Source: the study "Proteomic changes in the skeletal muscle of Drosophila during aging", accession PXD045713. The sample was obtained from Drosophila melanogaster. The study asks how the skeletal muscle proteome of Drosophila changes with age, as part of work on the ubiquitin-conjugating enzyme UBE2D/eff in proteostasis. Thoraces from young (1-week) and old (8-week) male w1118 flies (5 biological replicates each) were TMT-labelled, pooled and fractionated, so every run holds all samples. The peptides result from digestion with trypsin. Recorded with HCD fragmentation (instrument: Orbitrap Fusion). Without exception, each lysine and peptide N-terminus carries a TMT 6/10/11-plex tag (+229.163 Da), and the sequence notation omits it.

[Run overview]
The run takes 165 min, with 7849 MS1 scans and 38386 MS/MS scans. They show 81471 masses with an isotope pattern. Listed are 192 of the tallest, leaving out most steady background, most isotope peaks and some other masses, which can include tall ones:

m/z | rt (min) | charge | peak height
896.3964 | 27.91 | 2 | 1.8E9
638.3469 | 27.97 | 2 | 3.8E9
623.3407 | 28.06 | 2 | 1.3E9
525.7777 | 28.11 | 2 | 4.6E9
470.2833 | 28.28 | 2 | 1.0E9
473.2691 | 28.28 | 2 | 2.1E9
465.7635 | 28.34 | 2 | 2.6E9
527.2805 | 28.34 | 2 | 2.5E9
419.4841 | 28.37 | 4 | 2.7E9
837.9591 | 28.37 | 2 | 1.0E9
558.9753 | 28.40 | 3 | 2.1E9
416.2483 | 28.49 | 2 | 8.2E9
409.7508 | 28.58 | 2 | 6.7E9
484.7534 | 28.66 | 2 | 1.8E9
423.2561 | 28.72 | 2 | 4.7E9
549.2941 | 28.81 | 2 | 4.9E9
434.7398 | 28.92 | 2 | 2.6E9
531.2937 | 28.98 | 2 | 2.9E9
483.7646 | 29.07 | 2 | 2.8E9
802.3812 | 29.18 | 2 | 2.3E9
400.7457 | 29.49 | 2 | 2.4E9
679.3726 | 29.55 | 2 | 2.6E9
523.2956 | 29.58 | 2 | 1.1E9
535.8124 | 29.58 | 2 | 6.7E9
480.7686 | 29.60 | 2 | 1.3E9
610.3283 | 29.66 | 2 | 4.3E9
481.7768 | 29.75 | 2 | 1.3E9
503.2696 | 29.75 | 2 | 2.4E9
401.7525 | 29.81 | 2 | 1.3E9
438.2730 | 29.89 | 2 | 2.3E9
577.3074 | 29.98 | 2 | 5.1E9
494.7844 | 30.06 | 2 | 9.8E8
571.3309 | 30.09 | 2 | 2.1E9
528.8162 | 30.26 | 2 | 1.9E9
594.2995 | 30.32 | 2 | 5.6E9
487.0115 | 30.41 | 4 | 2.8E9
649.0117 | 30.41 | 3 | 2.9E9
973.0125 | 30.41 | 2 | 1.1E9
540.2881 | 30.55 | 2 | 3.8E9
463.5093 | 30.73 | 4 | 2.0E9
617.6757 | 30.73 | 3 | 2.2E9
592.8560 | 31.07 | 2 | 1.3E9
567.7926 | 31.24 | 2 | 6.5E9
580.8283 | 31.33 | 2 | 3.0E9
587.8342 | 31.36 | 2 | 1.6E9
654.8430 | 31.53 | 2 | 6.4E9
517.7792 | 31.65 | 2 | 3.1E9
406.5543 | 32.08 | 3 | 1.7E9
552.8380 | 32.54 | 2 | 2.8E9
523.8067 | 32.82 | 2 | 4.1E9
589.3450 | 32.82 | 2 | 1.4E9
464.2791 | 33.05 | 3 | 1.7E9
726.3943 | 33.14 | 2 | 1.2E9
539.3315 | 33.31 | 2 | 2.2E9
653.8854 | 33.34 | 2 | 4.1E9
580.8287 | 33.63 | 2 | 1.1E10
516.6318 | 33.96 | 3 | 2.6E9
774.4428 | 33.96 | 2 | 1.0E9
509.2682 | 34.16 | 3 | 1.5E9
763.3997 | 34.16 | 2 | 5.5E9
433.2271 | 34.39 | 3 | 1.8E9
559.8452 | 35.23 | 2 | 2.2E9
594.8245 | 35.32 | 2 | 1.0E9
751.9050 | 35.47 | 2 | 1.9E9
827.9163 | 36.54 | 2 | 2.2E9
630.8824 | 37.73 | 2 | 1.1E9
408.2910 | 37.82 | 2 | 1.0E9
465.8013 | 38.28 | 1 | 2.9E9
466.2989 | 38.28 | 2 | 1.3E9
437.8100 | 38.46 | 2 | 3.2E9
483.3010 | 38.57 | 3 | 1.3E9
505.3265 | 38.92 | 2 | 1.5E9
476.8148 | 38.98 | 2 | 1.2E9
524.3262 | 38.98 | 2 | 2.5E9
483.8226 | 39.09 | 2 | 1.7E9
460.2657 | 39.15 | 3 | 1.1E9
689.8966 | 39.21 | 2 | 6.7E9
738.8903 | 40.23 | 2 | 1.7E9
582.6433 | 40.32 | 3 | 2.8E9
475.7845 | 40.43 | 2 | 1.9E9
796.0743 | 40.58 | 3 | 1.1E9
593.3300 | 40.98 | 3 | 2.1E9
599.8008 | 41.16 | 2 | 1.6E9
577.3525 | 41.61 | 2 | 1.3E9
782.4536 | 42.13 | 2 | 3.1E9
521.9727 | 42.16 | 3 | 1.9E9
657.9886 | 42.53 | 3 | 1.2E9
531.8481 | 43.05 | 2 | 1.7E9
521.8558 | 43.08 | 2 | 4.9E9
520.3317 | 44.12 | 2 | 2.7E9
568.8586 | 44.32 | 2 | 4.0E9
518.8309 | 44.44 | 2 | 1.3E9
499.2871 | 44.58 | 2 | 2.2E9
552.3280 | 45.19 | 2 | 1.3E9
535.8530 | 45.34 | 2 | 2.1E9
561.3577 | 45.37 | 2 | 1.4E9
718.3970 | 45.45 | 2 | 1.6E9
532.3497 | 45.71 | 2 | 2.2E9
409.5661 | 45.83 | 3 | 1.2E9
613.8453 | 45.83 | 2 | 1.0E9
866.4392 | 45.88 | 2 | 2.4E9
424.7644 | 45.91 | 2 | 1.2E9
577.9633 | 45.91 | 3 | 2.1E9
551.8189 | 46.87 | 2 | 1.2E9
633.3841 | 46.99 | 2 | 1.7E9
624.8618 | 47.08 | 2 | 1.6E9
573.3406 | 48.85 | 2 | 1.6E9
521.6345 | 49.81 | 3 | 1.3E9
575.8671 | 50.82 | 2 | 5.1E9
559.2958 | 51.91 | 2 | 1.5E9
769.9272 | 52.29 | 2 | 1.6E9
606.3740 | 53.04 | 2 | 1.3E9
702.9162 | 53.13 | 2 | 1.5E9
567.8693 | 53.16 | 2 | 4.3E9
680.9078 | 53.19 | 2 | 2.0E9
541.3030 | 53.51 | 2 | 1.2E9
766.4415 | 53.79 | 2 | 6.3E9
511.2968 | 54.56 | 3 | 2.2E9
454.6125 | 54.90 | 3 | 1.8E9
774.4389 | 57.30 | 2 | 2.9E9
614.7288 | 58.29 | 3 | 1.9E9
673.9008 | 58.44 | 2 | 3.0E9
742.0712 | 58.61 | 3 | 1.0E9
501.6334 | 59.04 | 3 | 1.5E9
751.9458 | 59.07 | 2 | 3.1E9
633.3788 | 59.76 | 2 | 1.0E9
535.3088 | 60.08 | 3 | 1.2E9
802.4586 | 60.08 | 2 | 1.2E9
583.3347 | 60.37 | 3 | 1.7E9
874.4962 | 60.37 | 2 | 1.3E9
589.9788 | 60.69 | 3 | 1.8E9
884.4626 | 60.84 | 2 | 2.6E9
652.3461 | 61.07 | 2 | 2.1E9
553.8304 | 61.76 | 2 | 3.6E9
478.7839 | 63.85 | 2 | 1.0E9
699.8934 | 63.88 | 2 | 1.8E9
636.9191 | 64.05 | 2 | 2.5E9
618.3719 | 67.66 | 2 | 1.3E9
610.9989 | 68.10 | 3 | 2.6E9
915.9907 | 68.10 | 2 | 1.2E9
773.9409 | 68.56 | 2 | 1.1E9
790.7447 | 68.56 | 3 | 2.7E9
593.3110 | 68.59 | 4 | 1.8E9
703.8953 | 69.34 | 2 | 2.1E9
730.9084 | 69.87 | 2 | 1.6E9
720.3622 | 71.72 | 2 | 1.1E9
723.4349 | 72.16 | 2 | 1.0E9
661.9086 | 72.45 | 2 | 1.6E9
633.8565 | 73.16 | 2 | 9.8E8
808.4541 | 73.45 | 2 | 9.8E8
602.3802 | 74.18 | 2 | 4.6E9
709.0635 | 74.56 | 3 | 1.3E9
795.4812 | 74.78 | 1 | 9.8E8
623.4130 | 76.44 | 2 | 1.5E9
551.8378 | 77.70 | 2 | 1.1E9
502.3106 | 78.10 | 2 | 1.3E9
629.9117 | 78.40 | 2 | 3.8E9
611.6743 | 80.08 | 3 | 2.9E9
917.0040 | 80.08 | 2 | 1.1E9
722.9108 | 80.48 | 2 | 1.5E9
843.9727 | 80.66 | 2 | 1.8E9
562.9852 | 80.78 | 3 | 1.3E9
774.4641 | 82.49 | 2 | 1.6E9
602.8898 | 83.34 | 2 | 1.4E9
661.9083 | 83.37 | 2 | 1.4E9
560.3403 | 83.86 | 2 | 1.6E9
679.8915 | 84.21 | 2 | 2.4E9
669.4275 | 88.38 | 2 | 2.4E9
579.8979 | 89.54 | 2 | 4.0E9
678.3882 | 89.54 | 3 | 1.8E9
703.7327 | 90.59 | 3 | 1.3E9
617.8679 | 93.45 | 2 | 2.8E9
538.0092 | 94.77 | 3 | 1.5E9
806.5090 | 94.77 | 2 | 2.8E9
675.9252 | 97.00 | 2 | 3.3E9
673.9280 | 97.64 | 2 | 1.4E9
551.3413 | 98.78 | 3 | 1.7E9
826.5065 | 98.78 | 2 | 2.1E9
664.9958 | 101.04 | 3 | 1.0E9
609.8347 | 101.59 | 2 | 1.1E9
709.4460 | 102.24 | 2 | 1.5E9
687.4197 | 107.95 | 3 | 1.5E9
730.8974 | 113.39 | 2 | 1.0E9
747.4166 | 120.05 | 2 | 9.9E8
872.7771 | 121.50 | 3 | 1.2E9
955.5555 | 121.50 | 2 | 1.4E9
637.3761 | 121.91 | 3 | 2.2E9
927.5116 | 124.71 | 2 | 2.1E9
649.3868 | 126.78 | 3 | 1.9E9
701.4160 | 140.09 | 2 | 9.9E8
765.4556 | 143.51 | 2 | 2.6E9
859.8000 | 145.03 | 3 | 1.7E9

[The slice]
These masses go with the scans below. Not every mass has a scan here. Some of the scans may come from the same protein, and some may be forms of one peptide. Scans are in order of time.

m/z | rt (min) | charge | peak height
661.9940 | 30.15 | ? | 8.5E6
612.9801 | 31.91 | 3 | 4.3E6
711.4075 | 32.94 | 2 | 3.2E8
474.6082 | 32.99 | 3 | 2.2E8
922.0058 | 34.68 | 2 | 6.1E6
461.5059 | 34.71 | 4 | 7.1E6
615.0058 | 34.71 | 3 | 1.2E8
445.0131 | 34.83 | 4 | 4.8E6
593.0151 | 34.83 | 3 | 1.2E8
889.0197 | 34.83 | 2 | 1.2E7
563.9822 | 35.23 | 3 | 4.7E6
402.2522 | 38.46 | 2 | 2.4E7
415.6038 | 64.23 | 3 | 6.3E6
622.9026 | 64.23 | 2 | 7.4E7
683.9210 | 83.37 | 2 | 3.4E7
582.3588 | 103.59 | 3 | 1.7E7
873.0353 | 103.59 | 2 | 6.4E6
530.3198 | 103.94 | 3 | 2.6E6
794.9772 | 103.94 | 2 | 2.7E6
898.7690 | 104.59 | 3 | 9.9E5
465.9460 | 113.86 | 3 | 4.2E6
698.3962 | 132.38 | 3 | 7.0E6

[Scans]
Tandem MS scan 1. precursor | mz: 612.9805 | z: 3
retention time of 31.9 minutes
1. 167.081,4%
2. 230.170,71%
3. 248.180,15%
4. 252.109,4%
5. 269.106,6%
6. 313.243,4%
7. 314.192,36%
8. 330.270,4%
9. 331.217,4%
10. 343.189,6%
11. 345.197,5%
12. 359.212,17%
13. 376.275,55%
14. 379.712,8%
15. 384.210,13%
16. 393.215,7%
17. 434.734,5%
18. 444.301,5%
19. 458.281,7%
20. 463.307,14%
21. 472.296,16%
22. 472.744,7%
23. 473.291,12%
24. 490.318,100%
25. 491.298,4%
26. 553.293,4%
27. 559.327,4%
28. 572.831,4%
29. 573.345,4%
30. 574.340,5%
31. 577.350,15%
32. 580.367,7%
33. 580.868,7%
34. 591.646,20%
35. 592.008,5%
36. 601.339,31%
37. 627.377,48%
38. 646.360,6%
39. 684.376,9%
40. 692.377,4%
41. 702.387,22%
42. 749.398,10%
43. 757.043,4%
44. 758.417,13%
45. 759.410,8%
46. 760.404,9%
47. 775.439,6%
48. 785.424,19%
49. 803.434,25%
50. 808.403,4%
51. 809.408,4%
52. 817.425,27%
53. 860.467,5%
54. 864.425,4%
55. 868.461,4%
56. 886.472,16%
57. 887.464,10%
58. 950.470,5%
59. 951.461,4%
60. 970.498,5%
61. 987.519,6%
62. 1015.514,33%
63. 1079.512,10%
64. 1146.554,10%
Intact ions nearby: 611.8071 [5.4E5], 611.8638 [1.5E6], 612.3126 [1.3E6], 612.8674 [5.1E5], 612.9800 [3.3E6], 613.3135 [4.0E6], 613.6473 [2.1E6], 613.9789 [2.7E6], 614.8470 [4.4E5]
Top hit: EIETTM(ox)EMHNK, 0.99
From: Myosin heavy chain, non-muscle (zip, Q99323)
Matched peaks:
- 490.32: y2
- 230.17: intact tag
- 376.28: y1
- 627.38: y3
- 314.19: y3^2
- 1015.51: b7-64
- 601.34: b3
- 803.43: b5
- 702.39: b4
- 591.65: p-64^3
- 785.42: b5-18
- 359.21: b1
- 886.47: b6-64
- 472.30: b2
- 758.42: y4
- 473.29: y2-17
- 887.46: y5
- 1146.55: b8-64
- 1079.51: b7
- 684.38: b4-18
- 379.71: y4^2
- 775.44: a5
- 269.11: internal MH
- 950.47: b6
- 444.30: a2
- 970.50: y6-64
- 252.11: internal HN
- 331.22: a1
- 573.35: a3

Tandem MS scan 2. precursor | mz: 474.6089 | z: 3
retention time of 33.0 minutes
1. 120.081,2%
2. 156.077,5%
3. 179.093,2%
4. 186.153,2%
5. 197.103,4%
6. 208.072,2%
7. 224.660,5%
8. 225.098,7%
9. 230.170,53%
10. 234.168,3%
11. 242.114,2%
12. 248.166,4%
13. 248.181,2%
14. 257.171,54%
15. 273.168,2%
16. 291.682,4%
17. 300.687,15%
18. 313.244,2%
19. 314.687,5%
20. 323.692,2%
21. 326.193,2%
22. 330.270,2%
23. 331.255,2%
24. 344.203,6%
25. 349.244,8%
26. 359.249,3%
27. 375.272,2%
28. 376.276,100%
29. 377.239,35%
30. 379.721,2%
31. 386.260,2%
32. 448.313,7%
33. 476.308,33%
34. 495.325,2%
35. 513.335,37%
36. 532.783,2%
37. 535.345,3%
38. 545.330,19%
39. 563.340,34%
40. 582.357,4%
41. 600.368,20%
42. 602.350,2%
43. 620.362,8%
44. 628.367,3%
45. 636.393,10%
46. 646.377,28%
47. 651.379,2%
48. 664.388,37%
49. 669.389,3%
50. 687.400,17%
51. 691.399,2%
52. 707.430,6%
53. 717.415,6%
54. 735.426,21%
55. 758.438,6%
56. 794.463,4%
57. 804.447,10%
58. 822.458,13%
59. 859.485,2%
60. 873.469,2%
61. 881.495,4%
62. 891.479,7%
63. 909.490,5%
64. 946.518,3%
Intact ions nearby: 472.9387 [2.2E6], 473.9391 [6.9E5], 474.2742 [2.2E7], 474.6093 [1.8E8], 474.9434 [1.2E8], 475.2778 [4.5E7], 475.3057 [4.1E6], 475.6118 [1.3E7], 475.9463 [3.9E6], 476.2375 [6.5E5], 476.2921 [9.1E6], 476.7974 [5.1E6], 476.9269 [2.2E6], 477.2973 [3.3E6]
Top hit: FVSTASSHK, 0.99
From: D.melanogaster coding region cloned by GAL4 enhancer trap line (Chchd3, Q24269)
Matched peaks:
- 376.28: y1
- 257.17: y2^2
- 230.17: intact tag
- 513.34: y2
- 664.39: b4
- 377.24: b1
- 563.34: b3
- 476.31: b2
- 646.38: b4-18
- 735.43: b5
- 600.37: y3
- 545.33: b3-18
- 687.40: y4
- 300.69: y3^2
- 822.46: b6
- 636.39: a4
- 804.45: b6-18
- 349.24: a1
- 891.48: b7-18
- 225.10: internal SH
- 448.31: a2
- 707.43: a5
- 717.42: b5-18
- 344.20: y4^2
- 758.44: y5
- 909.49: b7
- 291.68: y3-18^2
- 881.50: a7
- 794.46: a6
- 582.36: y3-18
- 197.10: internal SH-28
- 535.35: a3
- 669.39: y4-18
- 946.52: y7
- 359.25: y1-17
- 120.08: F immonium
- 379.72: y5^2
- 859.49: y6
- 495.33: y2-18

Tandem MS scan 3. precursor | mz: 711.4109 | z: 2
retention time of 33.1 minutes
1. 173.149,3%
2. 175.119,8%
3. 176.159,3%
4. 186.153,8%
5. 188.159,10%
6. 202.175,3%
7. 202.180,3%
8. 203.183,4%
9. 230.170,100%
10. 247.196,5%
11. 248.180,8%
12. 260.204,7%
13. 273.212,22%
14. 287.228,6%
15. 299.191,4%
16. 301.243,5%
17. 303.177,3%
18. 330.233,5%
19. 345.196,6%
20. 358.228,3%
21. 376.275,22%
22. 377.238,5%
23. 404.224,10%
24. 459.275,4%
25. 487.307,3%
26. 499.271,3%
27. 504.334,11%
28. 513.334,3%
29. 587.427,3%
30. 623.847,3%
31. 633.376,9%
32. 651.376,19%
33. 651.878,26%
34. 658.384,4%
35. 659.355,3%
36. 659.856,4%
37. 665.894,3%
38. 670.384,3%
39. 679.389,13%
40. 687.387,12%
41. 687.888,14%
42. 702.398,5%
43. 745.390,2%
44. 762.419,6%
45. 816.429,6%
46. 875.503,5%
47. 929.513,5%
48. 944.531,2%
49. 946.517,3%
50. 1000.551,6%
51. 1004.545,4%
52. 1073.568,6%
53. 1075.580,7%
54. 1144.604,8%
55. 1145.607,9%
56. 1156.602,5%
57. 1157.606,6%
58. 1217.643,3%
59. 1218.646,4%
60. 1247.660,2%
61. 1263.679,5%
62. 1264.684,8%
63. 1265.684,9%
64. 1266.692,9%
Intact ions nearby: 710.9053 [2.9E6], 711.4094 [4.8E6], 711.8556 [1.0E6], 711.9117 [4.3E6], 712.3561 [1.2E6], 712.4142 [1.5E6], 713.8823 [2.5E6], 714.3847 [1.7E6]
Same neutral mass as scan 2, at another charge and at about the same time. The peaks in common include scan 2's b1, y1, y2 and y7.
Top hit: FVSTASSHK, 0.90
From: D.melanogaster coding region cloned by GAL4 enhancer trap line (Chchd3, Q24269)
Matched peaks:
- 230.17: intact tag
- 376.28: y1
- 702.40: p-18^2
- 377.24: b1
- 513.33: y2
- 946.52: y7

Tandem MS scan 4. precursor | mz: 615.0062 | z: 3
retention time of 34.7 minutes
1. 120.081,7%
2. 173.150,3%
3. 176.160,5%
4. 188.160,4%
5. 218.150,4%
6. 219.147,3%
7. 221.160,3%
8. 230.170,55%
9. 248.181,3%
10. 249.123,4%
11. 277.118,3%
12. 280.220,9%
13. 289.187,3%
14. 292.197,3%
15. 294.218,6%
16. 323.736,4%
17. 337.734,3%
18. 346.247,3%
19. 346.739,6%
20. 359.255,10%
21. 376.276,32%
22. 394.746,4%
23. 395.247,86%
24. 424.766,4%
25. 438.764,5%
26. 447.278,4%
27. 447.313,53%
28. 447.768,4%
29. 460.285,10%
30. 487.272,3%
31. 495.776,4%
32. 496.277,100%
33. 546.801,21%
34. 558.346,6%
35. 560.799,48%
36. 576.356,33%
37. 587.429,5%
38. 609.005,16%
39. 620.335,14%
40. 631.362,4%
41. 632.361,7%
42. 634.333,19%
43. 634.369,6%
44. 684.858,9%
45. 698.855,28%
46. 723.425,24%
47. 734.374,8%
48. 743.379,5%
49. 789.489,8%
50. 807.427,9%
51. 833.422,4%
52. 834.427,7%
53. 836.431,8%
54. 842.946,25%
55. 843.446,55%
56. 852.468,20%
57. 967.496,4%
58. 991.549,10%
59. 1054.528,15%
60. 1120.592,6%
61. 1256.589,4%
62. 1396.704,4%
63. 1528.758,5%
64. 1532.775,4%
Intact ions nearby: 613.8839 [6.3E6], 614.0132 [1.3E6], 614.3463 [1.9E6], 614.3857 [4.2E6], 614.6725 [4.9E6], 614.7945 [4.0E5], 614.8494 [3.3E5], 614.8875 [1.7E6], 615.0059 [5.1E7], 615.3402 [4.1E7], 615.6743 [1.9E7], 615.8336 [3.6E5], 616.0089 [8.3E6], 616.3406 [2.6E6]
Top hit: KSDSDEFEAK, 0.99
From: LP16180p (Q5U137)
Matched peaks:
- 496.28: b5^2
- 395.25: b3^2
- 230.17: intact tag
- 447.31: y2
- 560.80: b6^2
- 576.36: y3
- 376.28: y1
- 698.86: b8^2
- 723.43: y4
- 852.47: y5
- 634.33: b7^2
- 609.01: p-18^3
- 1054.53: y7
- 991.55: b5
- 734.37: b9^2
- 789.49: b3
- 120.08: F immonium
- 1120.59: b6
- 294.22: b1^2
- 558.35: y3-18
- 587.43: b1
- 438.76: b4^2
- 1256.59: y9
- 1396.70: b8
- 967.50: y6
- 249.12: internal EF-28
- 337.73: b2^2
- 487.27: b5-18^2
- 277.12: internal EF

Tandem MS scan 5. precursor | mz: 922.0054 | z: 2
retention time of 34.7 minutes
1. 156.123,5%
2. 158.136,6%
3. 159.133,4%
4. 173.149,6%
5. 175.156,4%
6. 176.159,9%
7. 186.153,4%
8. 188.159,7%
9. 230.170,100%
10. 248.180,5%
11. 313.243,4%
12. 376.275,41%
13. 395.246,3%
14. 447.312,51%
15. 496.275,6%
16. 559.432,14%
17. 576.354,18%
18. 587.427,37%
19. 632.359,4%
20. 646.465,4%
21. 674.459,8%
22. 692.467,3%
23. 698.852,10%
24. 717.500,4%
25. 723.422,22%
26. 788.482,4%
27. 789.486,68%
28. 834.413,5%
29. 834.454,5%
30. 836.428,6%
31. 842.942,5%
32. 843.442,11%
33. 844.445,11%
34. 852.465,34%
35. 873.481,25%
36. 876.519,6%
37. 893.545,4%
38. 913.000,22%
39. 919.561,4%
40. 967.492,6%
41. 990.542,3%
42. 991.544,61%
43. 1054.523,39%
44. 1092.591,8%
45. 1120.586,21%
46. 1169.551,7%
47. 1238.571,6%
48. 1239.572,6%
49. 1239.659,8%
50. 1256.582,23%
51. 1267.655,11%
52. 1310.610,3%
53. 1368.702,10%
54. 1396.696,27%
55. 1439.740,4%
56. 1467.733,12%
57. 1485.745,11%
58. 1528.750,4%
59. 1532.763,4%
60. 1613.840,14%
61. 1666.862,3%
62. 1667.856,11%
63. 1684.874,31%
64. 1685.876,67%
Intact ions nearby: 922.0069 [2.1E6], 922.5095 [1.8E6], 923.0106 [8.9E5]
Same neutral mass as scan 4, at another charge and at about the same time. The peaks in common include scan 4's y1, y2, y3, y4, y5, y6, y7 and y9.
Top hit: KSDSDEFEAK, 0.99
From: LP16180p (Q5U137)
Matched peaks:
- 230.17: intact tag
- 789.49: b3
- 991.54: b5
- 447.31: y2
- 376.28: y1
- 1054.52: y7
- 587.43: b1
- 852.47: y5
- 1396.70: b8
- 1256.58: y9
- 723.42: y4
- 913.00: p-18^2
- 1120.59: b6
- 576.35: y3
- 559.43: a1
- 1467.73: b9
- 1267.66: b7
- 698.85: b8^2
- 1368.70: a8
- 1239.66: a7
- 674.46: b2
- 1092.59: a6
- 1169.55: y8
- 1239.57: y9-18+i
- 876.52: b4
- 1238.57: y9-18
- 496.28: b5^2
- 967.49: y6
- 834.45: y5-18
- 646.47: a2
- 1439.74: a9

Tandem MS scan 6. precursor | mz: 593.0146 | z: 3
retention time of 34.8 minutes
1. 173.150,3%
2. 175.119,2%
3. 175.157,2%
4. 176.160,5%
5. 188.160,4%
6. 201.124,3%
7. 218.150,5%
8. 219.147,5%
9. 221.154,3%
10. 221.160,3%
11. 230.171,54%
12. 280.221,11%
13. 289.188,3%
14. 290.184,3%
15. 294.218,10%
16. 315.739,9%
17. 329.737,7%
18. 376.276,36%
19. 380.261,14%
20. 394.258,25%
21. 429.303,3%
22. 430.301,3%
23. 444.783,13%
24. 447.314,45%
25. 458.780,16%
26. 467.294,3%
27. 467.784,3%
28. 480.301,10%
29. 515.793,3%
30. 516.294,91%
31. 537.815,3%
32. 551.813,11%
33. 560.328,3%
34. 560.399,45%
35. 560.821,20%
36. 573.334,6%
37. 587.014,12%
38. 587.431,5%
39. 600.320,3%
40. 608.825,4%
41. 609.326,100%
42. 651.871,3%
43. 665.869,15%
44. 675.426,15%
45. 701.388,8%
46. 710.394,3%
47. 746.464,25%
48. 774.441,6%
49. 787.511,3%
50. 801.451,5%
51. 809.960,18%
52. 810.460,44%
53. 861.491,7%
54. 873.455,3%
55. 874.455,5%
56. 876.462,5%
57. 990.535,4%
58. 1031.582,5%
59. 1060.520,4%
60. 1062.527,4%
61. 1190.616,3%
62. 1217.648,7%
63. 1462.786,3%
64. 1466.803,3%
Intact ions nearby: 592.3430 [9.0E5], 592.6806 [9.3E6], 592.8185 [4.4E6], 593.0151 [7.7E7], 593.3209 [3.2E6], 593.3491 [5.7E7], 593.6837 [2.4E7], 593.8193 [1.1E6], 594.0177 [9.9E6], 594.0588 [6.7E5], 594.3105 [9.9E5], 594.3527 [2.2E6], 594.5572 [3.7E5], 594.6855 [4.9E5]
Top hit: KAEEDADLAK, 0.99
From: Myosin heavy chain, non-muscle (zip, Q99323)
Matched peaks:
- 609.33: b7^2
- 516.29: b5^2
- 230.17: intact tag
- 447.31: y2
- 560.40: y3
- 376.28: y1
- 394.26: b3^2
- 746.46: y5
- 458.78: b4^2
- 665.87: b8^2
- 675.43: y4
- 587.01: p-18^3
- 551.81: b6^2
- 294.22: b1^2
- 701.39: b9^2
- 1217.65: b7
- 329.74: b2^2
- 861.49: y6
- 1031.58: b5
- 587.43: b1
- 990.54: y7
- 600.32: b7-18^2
- 1190.62: y9
- 429.30: y2-18
- 787.51: b3

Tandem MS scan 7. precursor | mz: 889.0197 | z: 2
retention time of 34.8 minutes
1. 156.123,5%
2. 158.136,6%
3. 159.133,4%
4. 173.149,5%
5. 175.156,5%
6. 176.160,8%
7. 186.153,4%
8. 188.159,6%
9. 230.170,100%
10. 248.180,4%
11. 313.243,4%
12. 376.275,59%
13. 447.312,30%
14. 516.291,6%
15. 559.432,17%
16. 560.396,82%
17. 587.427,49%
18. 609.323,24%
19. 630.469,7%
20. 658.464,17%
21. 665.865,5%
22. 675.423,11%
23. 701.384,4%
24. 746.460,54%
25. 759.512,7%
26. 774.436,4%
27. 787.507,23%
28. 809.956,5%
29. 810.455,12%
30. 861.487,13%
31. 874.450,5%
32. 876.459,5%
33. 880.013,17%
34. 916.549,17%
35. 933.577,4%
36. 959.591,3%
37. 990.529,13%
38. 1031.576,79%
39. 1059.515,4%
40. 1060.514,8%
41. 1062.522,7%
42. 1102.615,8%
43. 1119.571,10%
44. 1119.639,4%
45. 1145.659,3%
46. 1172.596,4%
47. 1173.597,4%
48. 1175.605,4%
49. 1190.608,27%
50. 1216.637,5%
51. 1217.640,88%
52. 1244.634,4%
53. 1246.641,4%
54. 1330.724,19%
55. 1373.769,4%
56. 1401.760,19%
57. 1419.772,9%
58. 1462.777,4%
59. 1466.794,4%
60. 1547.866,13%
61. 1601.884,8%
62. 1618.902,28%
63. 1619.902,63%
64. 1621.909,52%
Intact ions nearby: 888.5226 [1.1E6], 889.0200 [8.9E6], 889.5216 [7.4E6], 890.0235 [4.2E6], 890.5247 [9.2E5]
The same neutral mass as scan 6, in a different charge state and at about the same time. The peaks in common include that scan's y1, y2, y3, y4, y5, y6, y7 and y9.
Top hit: KAEEDADLAK, 0.99
From: Myosin heavy chain, non-muscle (zip, Q99323)
Matched peaks:
- 230.17: intact tag
- 1217.64: b7
- 560.40: y3
- 1031.58: b5
- 376.28: y1
- 746.46: y5
- 587.43: b1
- 447.31: y2
- 1190.61: y9
- 609.32: b7^2
- 787.51: b3
- 1401.76: b9
- 1330.72: b8
- 916.55: b4
- 658.46: b2
- 559.43: a1
- 880.01: p-18^2
- 861.49: y6
- 990.53: y7
- 675.42: y4
- 1119.57: y8
- 1102.62: b6
- 759.51: a3
- 630.47: a2
- 516.29: b5^2
- 665.87: b8^2
- 1173.60: y9-18+i
- 1172.60: y9-18
- 1373.77: a9
- 701.38: b9^2

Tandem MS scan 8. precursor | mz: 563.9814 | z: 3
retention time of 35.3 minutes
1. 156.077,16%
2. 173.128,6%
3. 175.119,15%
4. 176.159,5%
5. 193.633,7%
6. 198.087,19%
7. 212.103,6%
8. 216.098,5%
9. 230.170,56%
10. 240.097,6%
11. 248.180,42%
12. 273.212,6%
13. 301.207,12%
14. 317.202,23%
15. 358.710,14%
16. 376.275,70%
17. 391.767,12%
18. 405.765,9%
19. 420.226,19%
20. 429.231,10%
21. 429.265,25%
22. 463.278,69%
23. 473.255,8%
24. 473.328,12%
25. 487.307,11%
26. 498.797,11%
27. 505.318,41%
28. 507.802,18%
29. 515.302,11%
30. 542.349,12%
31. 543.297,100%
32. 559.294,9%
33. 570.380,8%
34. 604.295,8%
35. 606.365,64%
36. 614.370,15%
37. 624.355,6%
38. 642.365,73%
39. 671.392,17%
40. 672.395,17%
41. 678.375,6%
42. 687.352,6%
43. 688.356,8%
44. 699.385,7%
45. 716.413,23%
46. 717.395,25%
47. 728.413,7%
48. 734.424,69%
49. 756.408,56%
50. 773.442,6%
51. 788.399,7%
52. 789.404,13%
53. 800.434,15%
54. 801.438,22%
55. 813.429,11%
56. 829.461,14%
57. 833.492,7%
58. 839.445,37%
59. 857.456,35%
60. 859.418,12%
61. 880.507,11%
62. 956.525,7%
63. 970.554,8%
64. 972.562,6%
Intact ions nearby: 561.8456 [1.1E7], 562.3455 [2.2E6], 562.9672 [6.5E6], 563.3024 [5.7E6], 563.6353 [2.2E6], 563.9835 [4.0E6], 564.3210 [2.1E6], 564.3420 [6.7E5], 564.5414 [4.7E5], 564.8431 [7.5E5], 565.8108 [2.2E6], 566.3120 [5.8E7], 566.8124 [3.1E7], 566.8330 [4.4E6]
Top hit: SPEVNTVQTEK, 0.90
From: RNA polymerase II-associated protein 3 (spag, Q86PC1)
Matched peaks:
- 543.30: b3
- 642.37: b4
- 376.28: y1
- 734.42: y4
- 606.37: y3
- 230.17: intact tag
- 756.41: b5
- 505.32: y2
- 839.45: b6-18
- 857.46: b6
- 717.40: y4-17
- 716.41: y4-18
- 317.20: b1
- 198.09: internal NT-18
- 614.37: a4
- 829.46: a6
- 358.71: y4-18^2
- 515.30: a3
- 487.31: y2-18
- 833.49: y5
- 728.41: a5
- 956.53: b7
- 624.36: b4-18
- 678.38: y10-18^2
- 216.10: internal NT
Further peaks fit a co-eluting peptide: AQLEEVTQQQQR, charge 3, m/z 562.97; its peaks: y1 175.12, b2 429.27, b3 542.35, y4 559.29, b4 671.39, y5 687.35, y6 788.40, b5 800.43

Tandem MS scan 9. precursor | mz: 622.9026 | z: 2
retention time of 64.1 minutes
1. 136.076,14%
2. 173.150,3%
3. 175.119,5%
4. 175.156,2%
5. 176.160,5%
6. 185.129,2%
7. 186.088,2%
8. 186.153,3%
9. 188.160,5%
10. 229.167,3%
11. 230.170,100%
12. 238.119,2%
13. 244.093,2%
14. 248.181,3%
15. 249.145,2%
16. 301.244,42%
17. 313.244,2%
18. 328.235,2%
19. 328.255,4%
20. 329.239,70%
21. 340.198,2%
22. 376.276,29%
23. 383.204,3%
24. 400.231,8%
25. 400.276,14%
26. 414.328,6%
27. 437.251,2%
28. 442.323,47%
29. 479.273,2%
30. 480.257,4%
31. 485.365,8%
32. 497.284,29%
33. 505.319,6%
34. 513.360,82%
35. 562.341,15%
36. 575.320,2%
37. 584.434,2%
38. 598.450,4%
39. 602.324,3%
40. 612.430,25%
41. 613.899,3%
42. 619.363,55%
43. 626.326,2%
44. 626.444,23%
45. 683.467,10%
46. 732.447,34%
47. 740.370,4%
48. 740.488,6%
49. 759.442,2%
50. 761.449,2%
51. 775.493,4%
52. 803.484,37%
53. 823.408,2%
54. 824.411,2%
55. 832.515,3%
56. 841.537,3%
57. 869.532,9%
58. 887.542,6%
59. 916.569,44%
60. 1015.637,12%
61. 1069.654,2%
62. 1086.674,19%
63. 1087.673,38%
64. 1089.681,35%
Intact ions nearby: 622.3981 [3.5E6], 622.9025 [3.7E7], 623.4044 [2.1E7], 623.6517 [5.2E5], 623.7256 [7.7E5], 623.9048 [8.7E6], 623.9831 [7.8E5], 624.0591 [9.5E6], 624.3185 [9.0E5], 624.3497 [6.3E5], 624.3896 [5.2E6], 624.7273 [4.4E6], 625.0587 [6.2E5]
Top hit: VLALGGEK, 0.99
From: Myosin heavy chain, non-muscle (zip, Q99323)
Matched peaks:
- 230.17: intact tag
- 513.36: b3
- 329.24: b1
- 619.36: y4
- 442.32: b2
- 916.57: y7
- 301.24: a1
- 803.48: y6
- 732.45: y5
- 376.28: y1
- 626.44: b4
- 562.34: y3
- 683.47: b5
- 869.53: b7
- 485.37: a3
- 505.32: y2
- 414.33: a2
- 740.49: b6
- 598.45: a4
- 841.54: a7
- 613.90: p-18^2
- 244.09: internal GGE
- 185.13: internal LA

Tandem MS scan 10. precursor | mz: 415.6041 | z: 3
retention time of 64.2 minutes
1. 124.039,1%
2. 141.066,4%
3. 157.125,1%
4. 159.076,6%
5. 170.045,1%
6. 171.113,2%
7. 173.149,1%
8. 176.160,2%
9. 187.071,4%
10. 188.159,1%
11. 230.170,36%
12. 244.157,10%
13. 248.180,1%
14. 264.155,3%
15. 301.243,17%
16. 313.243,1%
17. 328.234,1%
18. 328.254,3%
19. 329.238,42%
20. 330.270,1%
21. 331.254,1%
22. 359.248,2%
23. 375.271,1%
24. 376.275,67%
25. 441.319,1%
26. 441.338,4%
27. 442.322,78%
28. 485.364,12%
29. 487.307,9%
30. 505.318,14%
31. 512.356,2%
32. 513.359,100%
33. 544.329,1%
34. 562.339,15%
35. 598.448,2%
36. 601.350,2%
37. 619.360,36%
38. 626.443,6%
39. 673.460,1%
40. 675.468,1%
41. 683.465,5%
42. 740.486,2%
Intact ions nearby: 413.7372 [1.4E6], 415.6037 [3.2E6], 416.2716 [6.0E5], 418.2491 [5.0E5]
The same neutral mass as scan 9, in a different charge state and at about the same time. Recurring here: that scan's b3, b4, b5, b6, y1, y2, y3 and y4.
Top hit: VLALGGEK, 0.99
From: Myosin heavy chain, non-muscle (zip, Q99323)
Matched peaks:
- 513.36: b3
- 442.32: b2
- 376.28: y1
- 329.24: b1
- 619.36: y4
- 230.17: intact tag
- 301.24: a1
- 562.34: y3
- 505.32: y2
- 485.36: a3
- 244.16: y2-18^2
- 487.31: y2-18
- 159.08: internal GE-28
- 626.44: b4
- 683.47: b5
- 187.07: internal GE
- 601.35: y4-18
- 740.49: b6
- 598.45: a4
- 359.25: y1-17
- 171.11: internal LG
- 544.33: y3-18

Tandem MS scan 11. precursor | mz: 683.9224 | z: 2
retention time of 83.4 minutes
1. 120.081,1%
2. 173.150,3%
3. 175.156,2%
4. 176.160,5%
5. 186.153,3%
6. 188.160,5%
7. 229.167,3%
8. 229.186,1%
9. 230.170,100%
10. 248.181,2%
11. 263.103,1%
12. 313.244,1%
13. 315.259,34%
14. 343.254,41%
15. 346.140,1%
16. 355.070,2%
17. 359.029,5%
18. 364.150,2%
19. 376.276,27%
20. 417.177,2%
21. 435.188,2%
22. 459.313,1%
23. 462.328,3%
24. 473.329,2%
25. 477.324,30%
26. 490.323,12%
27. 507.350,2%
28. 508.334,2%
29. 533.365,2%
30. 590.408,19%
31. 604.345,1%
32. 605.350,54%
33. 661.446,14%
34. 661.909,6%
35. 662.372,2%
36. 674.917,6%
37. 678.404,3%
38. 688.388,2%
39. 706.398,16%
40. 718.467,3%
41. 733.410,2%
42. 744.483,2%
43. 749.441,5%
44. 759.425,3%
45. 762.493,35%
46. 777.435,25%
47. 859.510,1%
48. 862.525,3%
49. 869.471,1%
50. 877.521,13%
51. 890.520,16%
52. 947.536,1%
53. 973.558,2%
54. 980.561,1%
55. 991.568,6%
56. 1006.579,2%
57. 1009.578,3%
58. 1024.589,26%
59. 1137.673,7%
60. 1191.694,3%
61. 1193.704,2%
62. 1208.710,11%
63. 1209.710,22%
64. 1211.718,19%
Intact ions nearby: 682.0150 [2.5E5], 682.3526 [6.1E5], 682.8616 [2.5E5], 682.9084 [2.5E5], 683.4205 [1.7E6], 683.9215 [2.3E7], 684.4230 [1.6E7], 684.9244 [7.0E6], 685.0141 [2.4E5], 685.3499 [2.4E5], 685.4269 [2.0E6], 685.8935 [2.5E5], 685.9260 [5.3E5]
Top hit: IFDTALTK, 0.99
From: leucine--tRNA ligase (LeuRS-m, Q9VZ82)
Matched peaks:
- 230.17: intact tag
- 605.35: b3
- 343.25: b1
- 762.49: y5
- 315.26: a1
- 477.32: y2
- 376.28: y1
- 1024.59: y7
- 777.44: b5
- 590.41: y3
- 706.40: b4
- 890.52: b6
- 661.45: y4
- 877.52: y6
- 490.32: b2
- 674.92: p-18^2
- 991.57: b7
- 749.44: a5
- 862.53: a6
- 462.33: a2
- 759.43: b5-18
- 678.40: a4
- 973.56: b7-18
- 364.15: internal FDT
- 744.48: y5-18
- 1006.58: y7-18
- 688.39: b4-18
- 435.19: internal FDTA
- 346.14: internal FDT-18
- 459.31: y2-18
- 120.08: F immonium
- 263.10: internal FD
- 859.51: y6-18

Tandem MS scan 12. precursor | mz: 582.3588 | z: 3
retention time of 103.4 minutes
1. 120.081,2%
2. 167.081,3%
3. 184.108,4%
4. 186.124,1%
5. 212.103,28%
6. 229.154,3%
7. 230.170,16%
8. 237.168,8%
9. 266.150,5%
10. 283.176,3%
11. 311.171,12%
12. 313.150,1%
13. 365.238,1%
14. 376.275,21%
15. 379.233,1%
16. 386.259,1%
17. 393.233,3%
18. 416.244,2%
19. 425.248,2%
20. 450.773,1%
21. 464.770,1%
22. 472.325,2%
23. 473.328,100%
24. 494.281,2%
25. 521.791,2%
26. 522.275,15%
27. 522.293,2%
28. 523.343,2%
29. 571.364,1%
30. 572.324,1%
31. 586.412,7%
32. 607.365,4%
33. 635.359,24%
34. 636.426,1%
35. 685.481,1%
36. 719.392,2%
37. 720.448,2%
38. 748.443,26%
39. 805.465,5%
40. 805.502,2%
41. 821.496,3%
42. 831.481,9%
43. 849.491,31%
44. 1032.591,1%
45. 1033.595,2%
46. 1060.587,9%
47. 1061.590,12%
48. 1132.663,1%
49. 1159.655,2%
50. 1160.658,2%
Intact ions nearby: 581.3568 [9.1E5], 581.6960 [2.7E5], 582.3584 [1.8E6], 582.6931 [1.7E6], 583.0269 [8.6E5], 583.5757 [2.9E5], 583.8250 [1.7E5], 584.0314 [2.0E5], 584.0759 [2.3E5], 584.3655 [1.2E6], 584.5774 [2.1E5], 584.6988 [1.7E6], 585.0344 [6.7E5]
Top hit: YELLTPNVIPK, 0.99
From: Myosin heavy chain, non-muscle (zip, Q99323)
Matched peaks:
- 473.33: y2
- 849.49: b5
- 212.10: internal PN
- 748.44: b4
- 635.36: b3
- 376.28: y1
- 230.17: intact tag
- 522.28: b2
- 311.17: internal PNV
- 831.48: b5-18
- 1060.59: b7
- 237.17: y2^2
- 586.41: y3
- 184.11: internal PN-28
- 607.37: a3
- 393.23: b1
- 821.50: a5
- 1160.66: b8+i
- 720.45: a4
- 494.28: a2
- 1159.66: b8
- 1033.60: a7+i
- 685.48: y4
- 313.15: internal TPN
- 365.24: a1
- 1032.59: a7

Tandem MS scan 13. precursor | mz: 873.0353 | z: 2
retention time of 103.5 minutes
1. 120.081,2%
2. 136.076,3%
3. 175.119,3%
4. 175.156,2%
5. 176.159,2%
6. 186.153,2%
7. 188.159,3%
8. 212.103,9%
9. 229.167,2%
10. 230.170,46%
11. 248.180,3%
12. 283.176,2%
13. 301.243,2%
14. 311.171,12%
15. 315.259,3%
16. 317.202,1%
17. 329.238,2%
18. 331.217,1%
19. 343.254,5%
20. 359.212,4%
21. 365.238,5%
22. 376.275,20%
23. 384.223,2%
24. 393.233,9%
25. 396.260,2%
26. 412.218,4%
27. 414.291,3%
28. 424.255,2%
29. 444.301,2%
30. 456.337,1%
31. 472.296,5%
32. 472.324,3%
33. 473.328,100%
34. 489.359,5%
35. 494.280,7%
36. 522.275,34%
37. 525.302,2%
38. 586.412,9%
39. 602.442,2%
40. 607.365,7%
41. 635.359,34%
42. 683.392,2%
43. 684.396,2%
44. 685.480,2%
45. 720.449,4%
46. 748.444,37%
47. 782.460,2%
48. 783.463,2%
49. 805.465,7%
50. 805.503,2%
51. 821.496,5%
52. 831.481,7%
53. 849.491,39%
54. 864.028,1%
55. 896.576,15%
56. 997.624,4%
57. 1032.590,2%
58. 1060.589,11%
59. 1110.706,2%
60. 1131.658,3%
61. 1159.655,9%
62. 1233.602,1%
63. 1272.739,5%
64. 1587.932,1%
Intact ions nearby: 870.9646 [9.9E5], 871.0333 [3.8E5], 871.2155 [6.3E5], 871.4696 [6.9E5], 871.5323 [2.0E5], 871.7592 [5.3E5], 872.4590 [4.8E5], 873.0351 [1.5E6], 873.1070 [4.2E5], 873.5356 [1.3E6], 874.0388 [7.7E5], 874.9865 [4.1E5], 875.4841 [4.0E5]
Same neutral mass as scan 12, at another charge and at about the same time. The peaks in common include scan 12's b4, b5, b7, b8, y1, y2, y3 and y4.
Top hit: YELLTPNVIPK, 0.99
From: Myosin heavy chain, non-muscle (zip, Q99323)
Matched peaks:
- 473.33: y2
- 230.17: intact tag
- 849.49: b5
- 748.44: b4
- 635.36: b3
- 522.28: b2
- 376.28: y1
- 896.58: y6
- 311.17: internal PNV
- 1060.59: b7
- 393.23: b1
- 1159.66: b8
- 586.41: y3
- 212.10: internal PN
- 607.37: a3
- 831.48: b5-18
- 494.28: a2
- 1272.74: b9
- 821.50: a5
- 365.24: a1
- 720.45: a4
- 997.62: y7
- 412.22: internal TPNV
- 1131.66: a8
- 136.08: Y immonium
- 424.26: internal PNVI
- 1032.59: a7
- 685.48: y4
- 1110.71: y8
- 864.03: p-18^2

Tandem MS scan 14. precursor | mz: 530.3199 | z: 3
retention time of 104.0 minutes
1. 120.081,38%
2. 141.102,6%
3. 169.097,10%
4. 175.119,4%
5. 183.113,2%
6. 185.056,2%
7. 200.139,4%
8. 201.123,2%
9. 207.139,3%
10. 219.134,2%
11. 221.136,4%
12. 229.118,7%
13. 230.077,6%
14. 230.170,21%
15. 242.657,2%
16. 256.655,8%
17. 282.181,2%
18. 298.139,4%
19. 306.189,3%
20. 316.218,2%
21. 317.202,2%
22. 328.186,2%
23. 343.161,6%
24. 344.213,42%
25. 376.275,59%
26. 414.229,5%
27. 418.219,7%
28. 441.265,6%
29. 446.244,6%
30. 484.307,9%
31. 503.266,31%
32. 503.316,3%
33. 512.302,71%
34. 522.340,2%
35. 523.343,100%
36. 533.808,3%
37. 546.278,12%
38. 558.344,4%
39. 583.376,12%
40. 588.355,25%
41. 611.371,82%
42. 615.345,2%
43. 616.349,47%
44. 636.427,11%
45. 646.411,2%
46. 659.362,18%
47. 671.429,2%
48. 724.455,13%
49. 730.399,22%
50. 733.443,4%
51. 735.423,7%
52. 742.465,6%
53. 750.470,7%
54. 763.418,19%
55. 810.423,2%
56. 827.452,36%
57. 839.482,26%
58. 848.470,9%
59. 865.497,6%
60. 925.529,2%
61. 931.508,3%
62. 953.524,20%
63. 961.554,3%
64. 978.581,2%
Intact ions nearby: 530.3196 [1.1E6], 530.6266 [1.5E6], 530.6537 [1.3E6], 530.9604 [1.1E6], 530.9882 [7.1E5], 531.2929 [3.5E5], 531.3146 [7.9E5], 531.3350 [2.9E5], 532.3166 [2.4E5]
Top hit: NPAVLDNLFK, 0.99
From: RNA polymerase II-associated protein 3 (spag, Q86PC1)
Matched peaks:
- 523.34: y2
- 611.37: b4
- 512.30: b3
- 376.28: y1
- 344.21: b1
- 120.08: F immonium
- 839.48: b6
- 230.17: intact tag
- 953.52: b7
- 724.46: b5
- 583.38: a4
- 636.43: y3
- 169.10: internal PA
- 484.31: a3
- 848.47: y5-17
- 750.47: y4
- 229.12: internal LD
- 865.50: y5
- 343.16: internal LDN
- 230.08: internal DN
- 441.27: b2
- 141.10: internal PA-28
- 733.44: y4-17
- 961.55: y6-17
- 328.19: internal VLD
- 925.53: a7
- 316.22: a1
- 978.58: y6
- 201.12: internal LD-28

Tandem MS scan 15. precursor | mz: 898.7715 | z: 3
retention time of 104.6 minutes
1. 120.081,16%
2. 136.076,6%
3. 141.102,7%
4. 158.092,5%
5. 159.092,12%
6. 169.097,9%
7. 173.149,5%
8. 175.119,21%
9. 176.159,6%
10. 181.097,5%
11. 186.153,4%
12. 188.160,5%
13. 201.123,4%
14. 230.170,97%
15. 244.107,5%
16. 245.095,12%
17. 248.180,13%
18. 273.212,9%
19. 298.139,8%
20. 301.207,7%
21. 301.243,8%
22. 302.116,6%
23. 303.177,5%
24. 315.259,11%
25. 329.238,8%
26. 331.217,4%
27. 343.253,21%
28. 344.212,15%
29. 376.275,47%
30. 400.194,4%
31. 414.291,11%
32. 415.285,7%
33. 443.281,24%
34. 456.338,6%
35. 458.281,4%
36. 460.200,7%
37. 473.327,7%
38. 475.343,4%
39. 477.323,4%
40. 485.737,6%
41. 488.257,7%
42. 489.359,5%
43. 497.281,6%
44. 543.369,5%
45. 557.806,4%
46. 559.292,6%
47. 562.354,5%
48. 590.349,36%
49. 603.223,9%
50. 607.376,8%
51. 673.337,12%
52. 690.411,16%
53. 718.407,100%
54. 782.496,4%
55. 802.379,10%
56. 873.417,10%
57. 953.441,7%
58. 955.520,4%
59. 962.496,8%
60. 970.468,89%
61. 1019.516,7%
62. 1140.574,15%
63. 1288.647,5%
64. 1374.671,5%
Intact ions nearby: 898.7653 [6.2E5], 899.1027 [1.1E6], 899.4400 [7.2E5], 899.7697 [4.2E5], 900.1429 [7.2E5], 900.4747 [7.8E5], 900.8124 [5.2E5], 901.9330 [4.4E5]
Top hit: NVFQPM(ox)GWDSFGLPAENAANQR, 0.99
From: leucine--tRNA ligase (LeuRS-m, Q9VZ82)
Matched peaks:
- 718.41: b4
- 230.17: intact tag
- 970.47: y9
- 590.35: b3
- 443.28: b2
- 175.12: y1
- 690.41: a4
- 120.08: F immonium
- 1140.57: y11
- 344.21: b1
- 245.10: internal PM(ox)
- 673.34: y6
- 159.09: W immonium
- 802.38: y7
- 873.42: y8
- 603.22: internal PM(ox)GWD
- 169.10: internal PA
- 962.50: b6
- 298.14: internal PAE
- 1019.52: b7
- 415.29: a2
- 953.44: y9-17
- 488.26: y4
- 141.10: internal PA-28
- 302.12: internal PM(ox)G
- 559.29: y5
- 485.74: y9^2
- 303.18: y2
- 562.35: a3
- 244.11: internal GW
- 1374.67: y13
- 158.09: y1-17
- 400.19: y3-17
- 955.52: b7-64

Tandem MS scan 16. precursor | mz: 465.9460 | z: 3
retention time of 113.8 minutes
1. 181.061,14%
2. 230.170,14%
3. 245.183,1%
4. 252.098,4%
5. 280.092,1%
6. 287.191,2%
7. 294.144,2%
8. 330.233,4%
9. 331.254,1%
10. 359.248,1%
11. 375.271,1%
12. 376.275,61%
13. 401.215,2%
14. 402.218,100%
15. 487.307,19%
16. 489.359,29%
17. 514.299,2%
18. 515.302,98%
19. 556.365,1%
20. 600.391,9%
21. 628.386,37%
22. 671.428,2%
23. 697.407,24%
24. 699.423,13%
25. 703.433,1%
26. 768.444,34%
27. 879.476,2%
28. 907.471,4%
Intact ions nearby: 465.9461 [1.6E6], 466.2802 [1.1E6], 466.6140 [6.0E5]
Top hit: GDLFSTGLK, 0.70; alternatively anything else, 0.30
From: RE03558p (1273, Q9VZE8), if the peptide is right
Matched peaks:
- 402.22: b2
- 515.30: b3
- 376.28: y1
- 489.36: y2
- 487.31: a3
- 230.17: intact tag
- 907.47: b7
- 879.48: a7
- 287.19: b1
- 245.18: y2^2
- 359.25: y1-17

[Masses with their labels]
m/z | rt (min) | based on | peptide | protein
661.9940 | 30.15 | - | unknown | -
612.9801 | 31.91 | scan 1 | EIETTM(ox)EMHNK | zip
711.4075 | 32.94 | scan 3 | FVSTASSHK | Chchd3
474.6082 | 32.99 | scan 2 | FVSTASSHK | Chchd3
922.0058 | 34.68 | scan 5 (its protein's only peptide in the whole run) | KSDSDEFEAK | LP16180p (Q5U137) (rests on one peptide)
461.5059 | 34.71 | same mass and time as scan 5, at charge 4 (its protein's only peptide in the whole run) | KSDSDEFEAK | LP16180p (Q5U137) (rests on one peptide)
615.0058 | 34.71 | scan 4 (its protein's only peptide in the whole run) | KSDSDEFEAK | LP16180p (Q5U137) (rests on one peptide)
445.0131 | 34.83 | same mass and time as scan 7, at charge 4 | KAEEDADLAK | zip
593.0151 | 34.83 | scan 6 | KAEEDADLAK | zip
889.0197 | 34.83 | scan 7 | KAEEDADLAK | zip
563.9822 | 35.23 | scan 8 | SPEVNTVQTEK | spag
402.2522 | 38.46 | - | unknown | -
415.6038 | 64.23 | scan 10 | VLALGGEK | zip
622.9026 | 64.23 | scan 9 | VLALGGEK | zip
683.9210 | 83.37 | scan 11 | IFDTALTK | LeuRS-m
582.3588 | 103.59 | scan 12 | YELLTPNVIPK | zip
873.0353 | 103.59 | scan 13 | YELLTPNVIPK | zip
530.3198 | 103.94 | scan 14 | NPAVLDNLFK | spag
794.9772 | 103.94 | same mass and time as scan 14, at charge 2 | NPAVLDNLFK | spag
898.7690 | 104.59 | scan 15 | NVFQPM(ox)GWDSFGLPAENAANQR | LeuRS-m
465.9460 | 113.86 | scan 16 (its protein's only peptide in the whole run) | GDLFSTGLK (uncertain) | RE03558p (Q9VZE8), if the peptide is right (rests on one peptide)
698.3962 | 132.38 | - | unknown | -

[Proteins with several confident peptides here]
- Scans 1, 6, 7, 9, 10, 12 and 13: 4 peptides of Myosin heavy chain, non-muscle (zip, Q99323). These scans cover residues 812-822, 1022-1029, 1463-1472 and 1712-1722 of its 2057 residues.
- Scans 8 and 14: 2 peptides of RNA polymerase II-associated protein 3 (spag, Q86PC1). These scans cover residues 383-393 and 520-529 of its 534 residues.
- Scans 11 and 15: 2 peptides of leucine--tRNA ligase (LeuRS-m, Q9VZ82). These scans cover residues 101-122 and 484-491 of its 869 residues.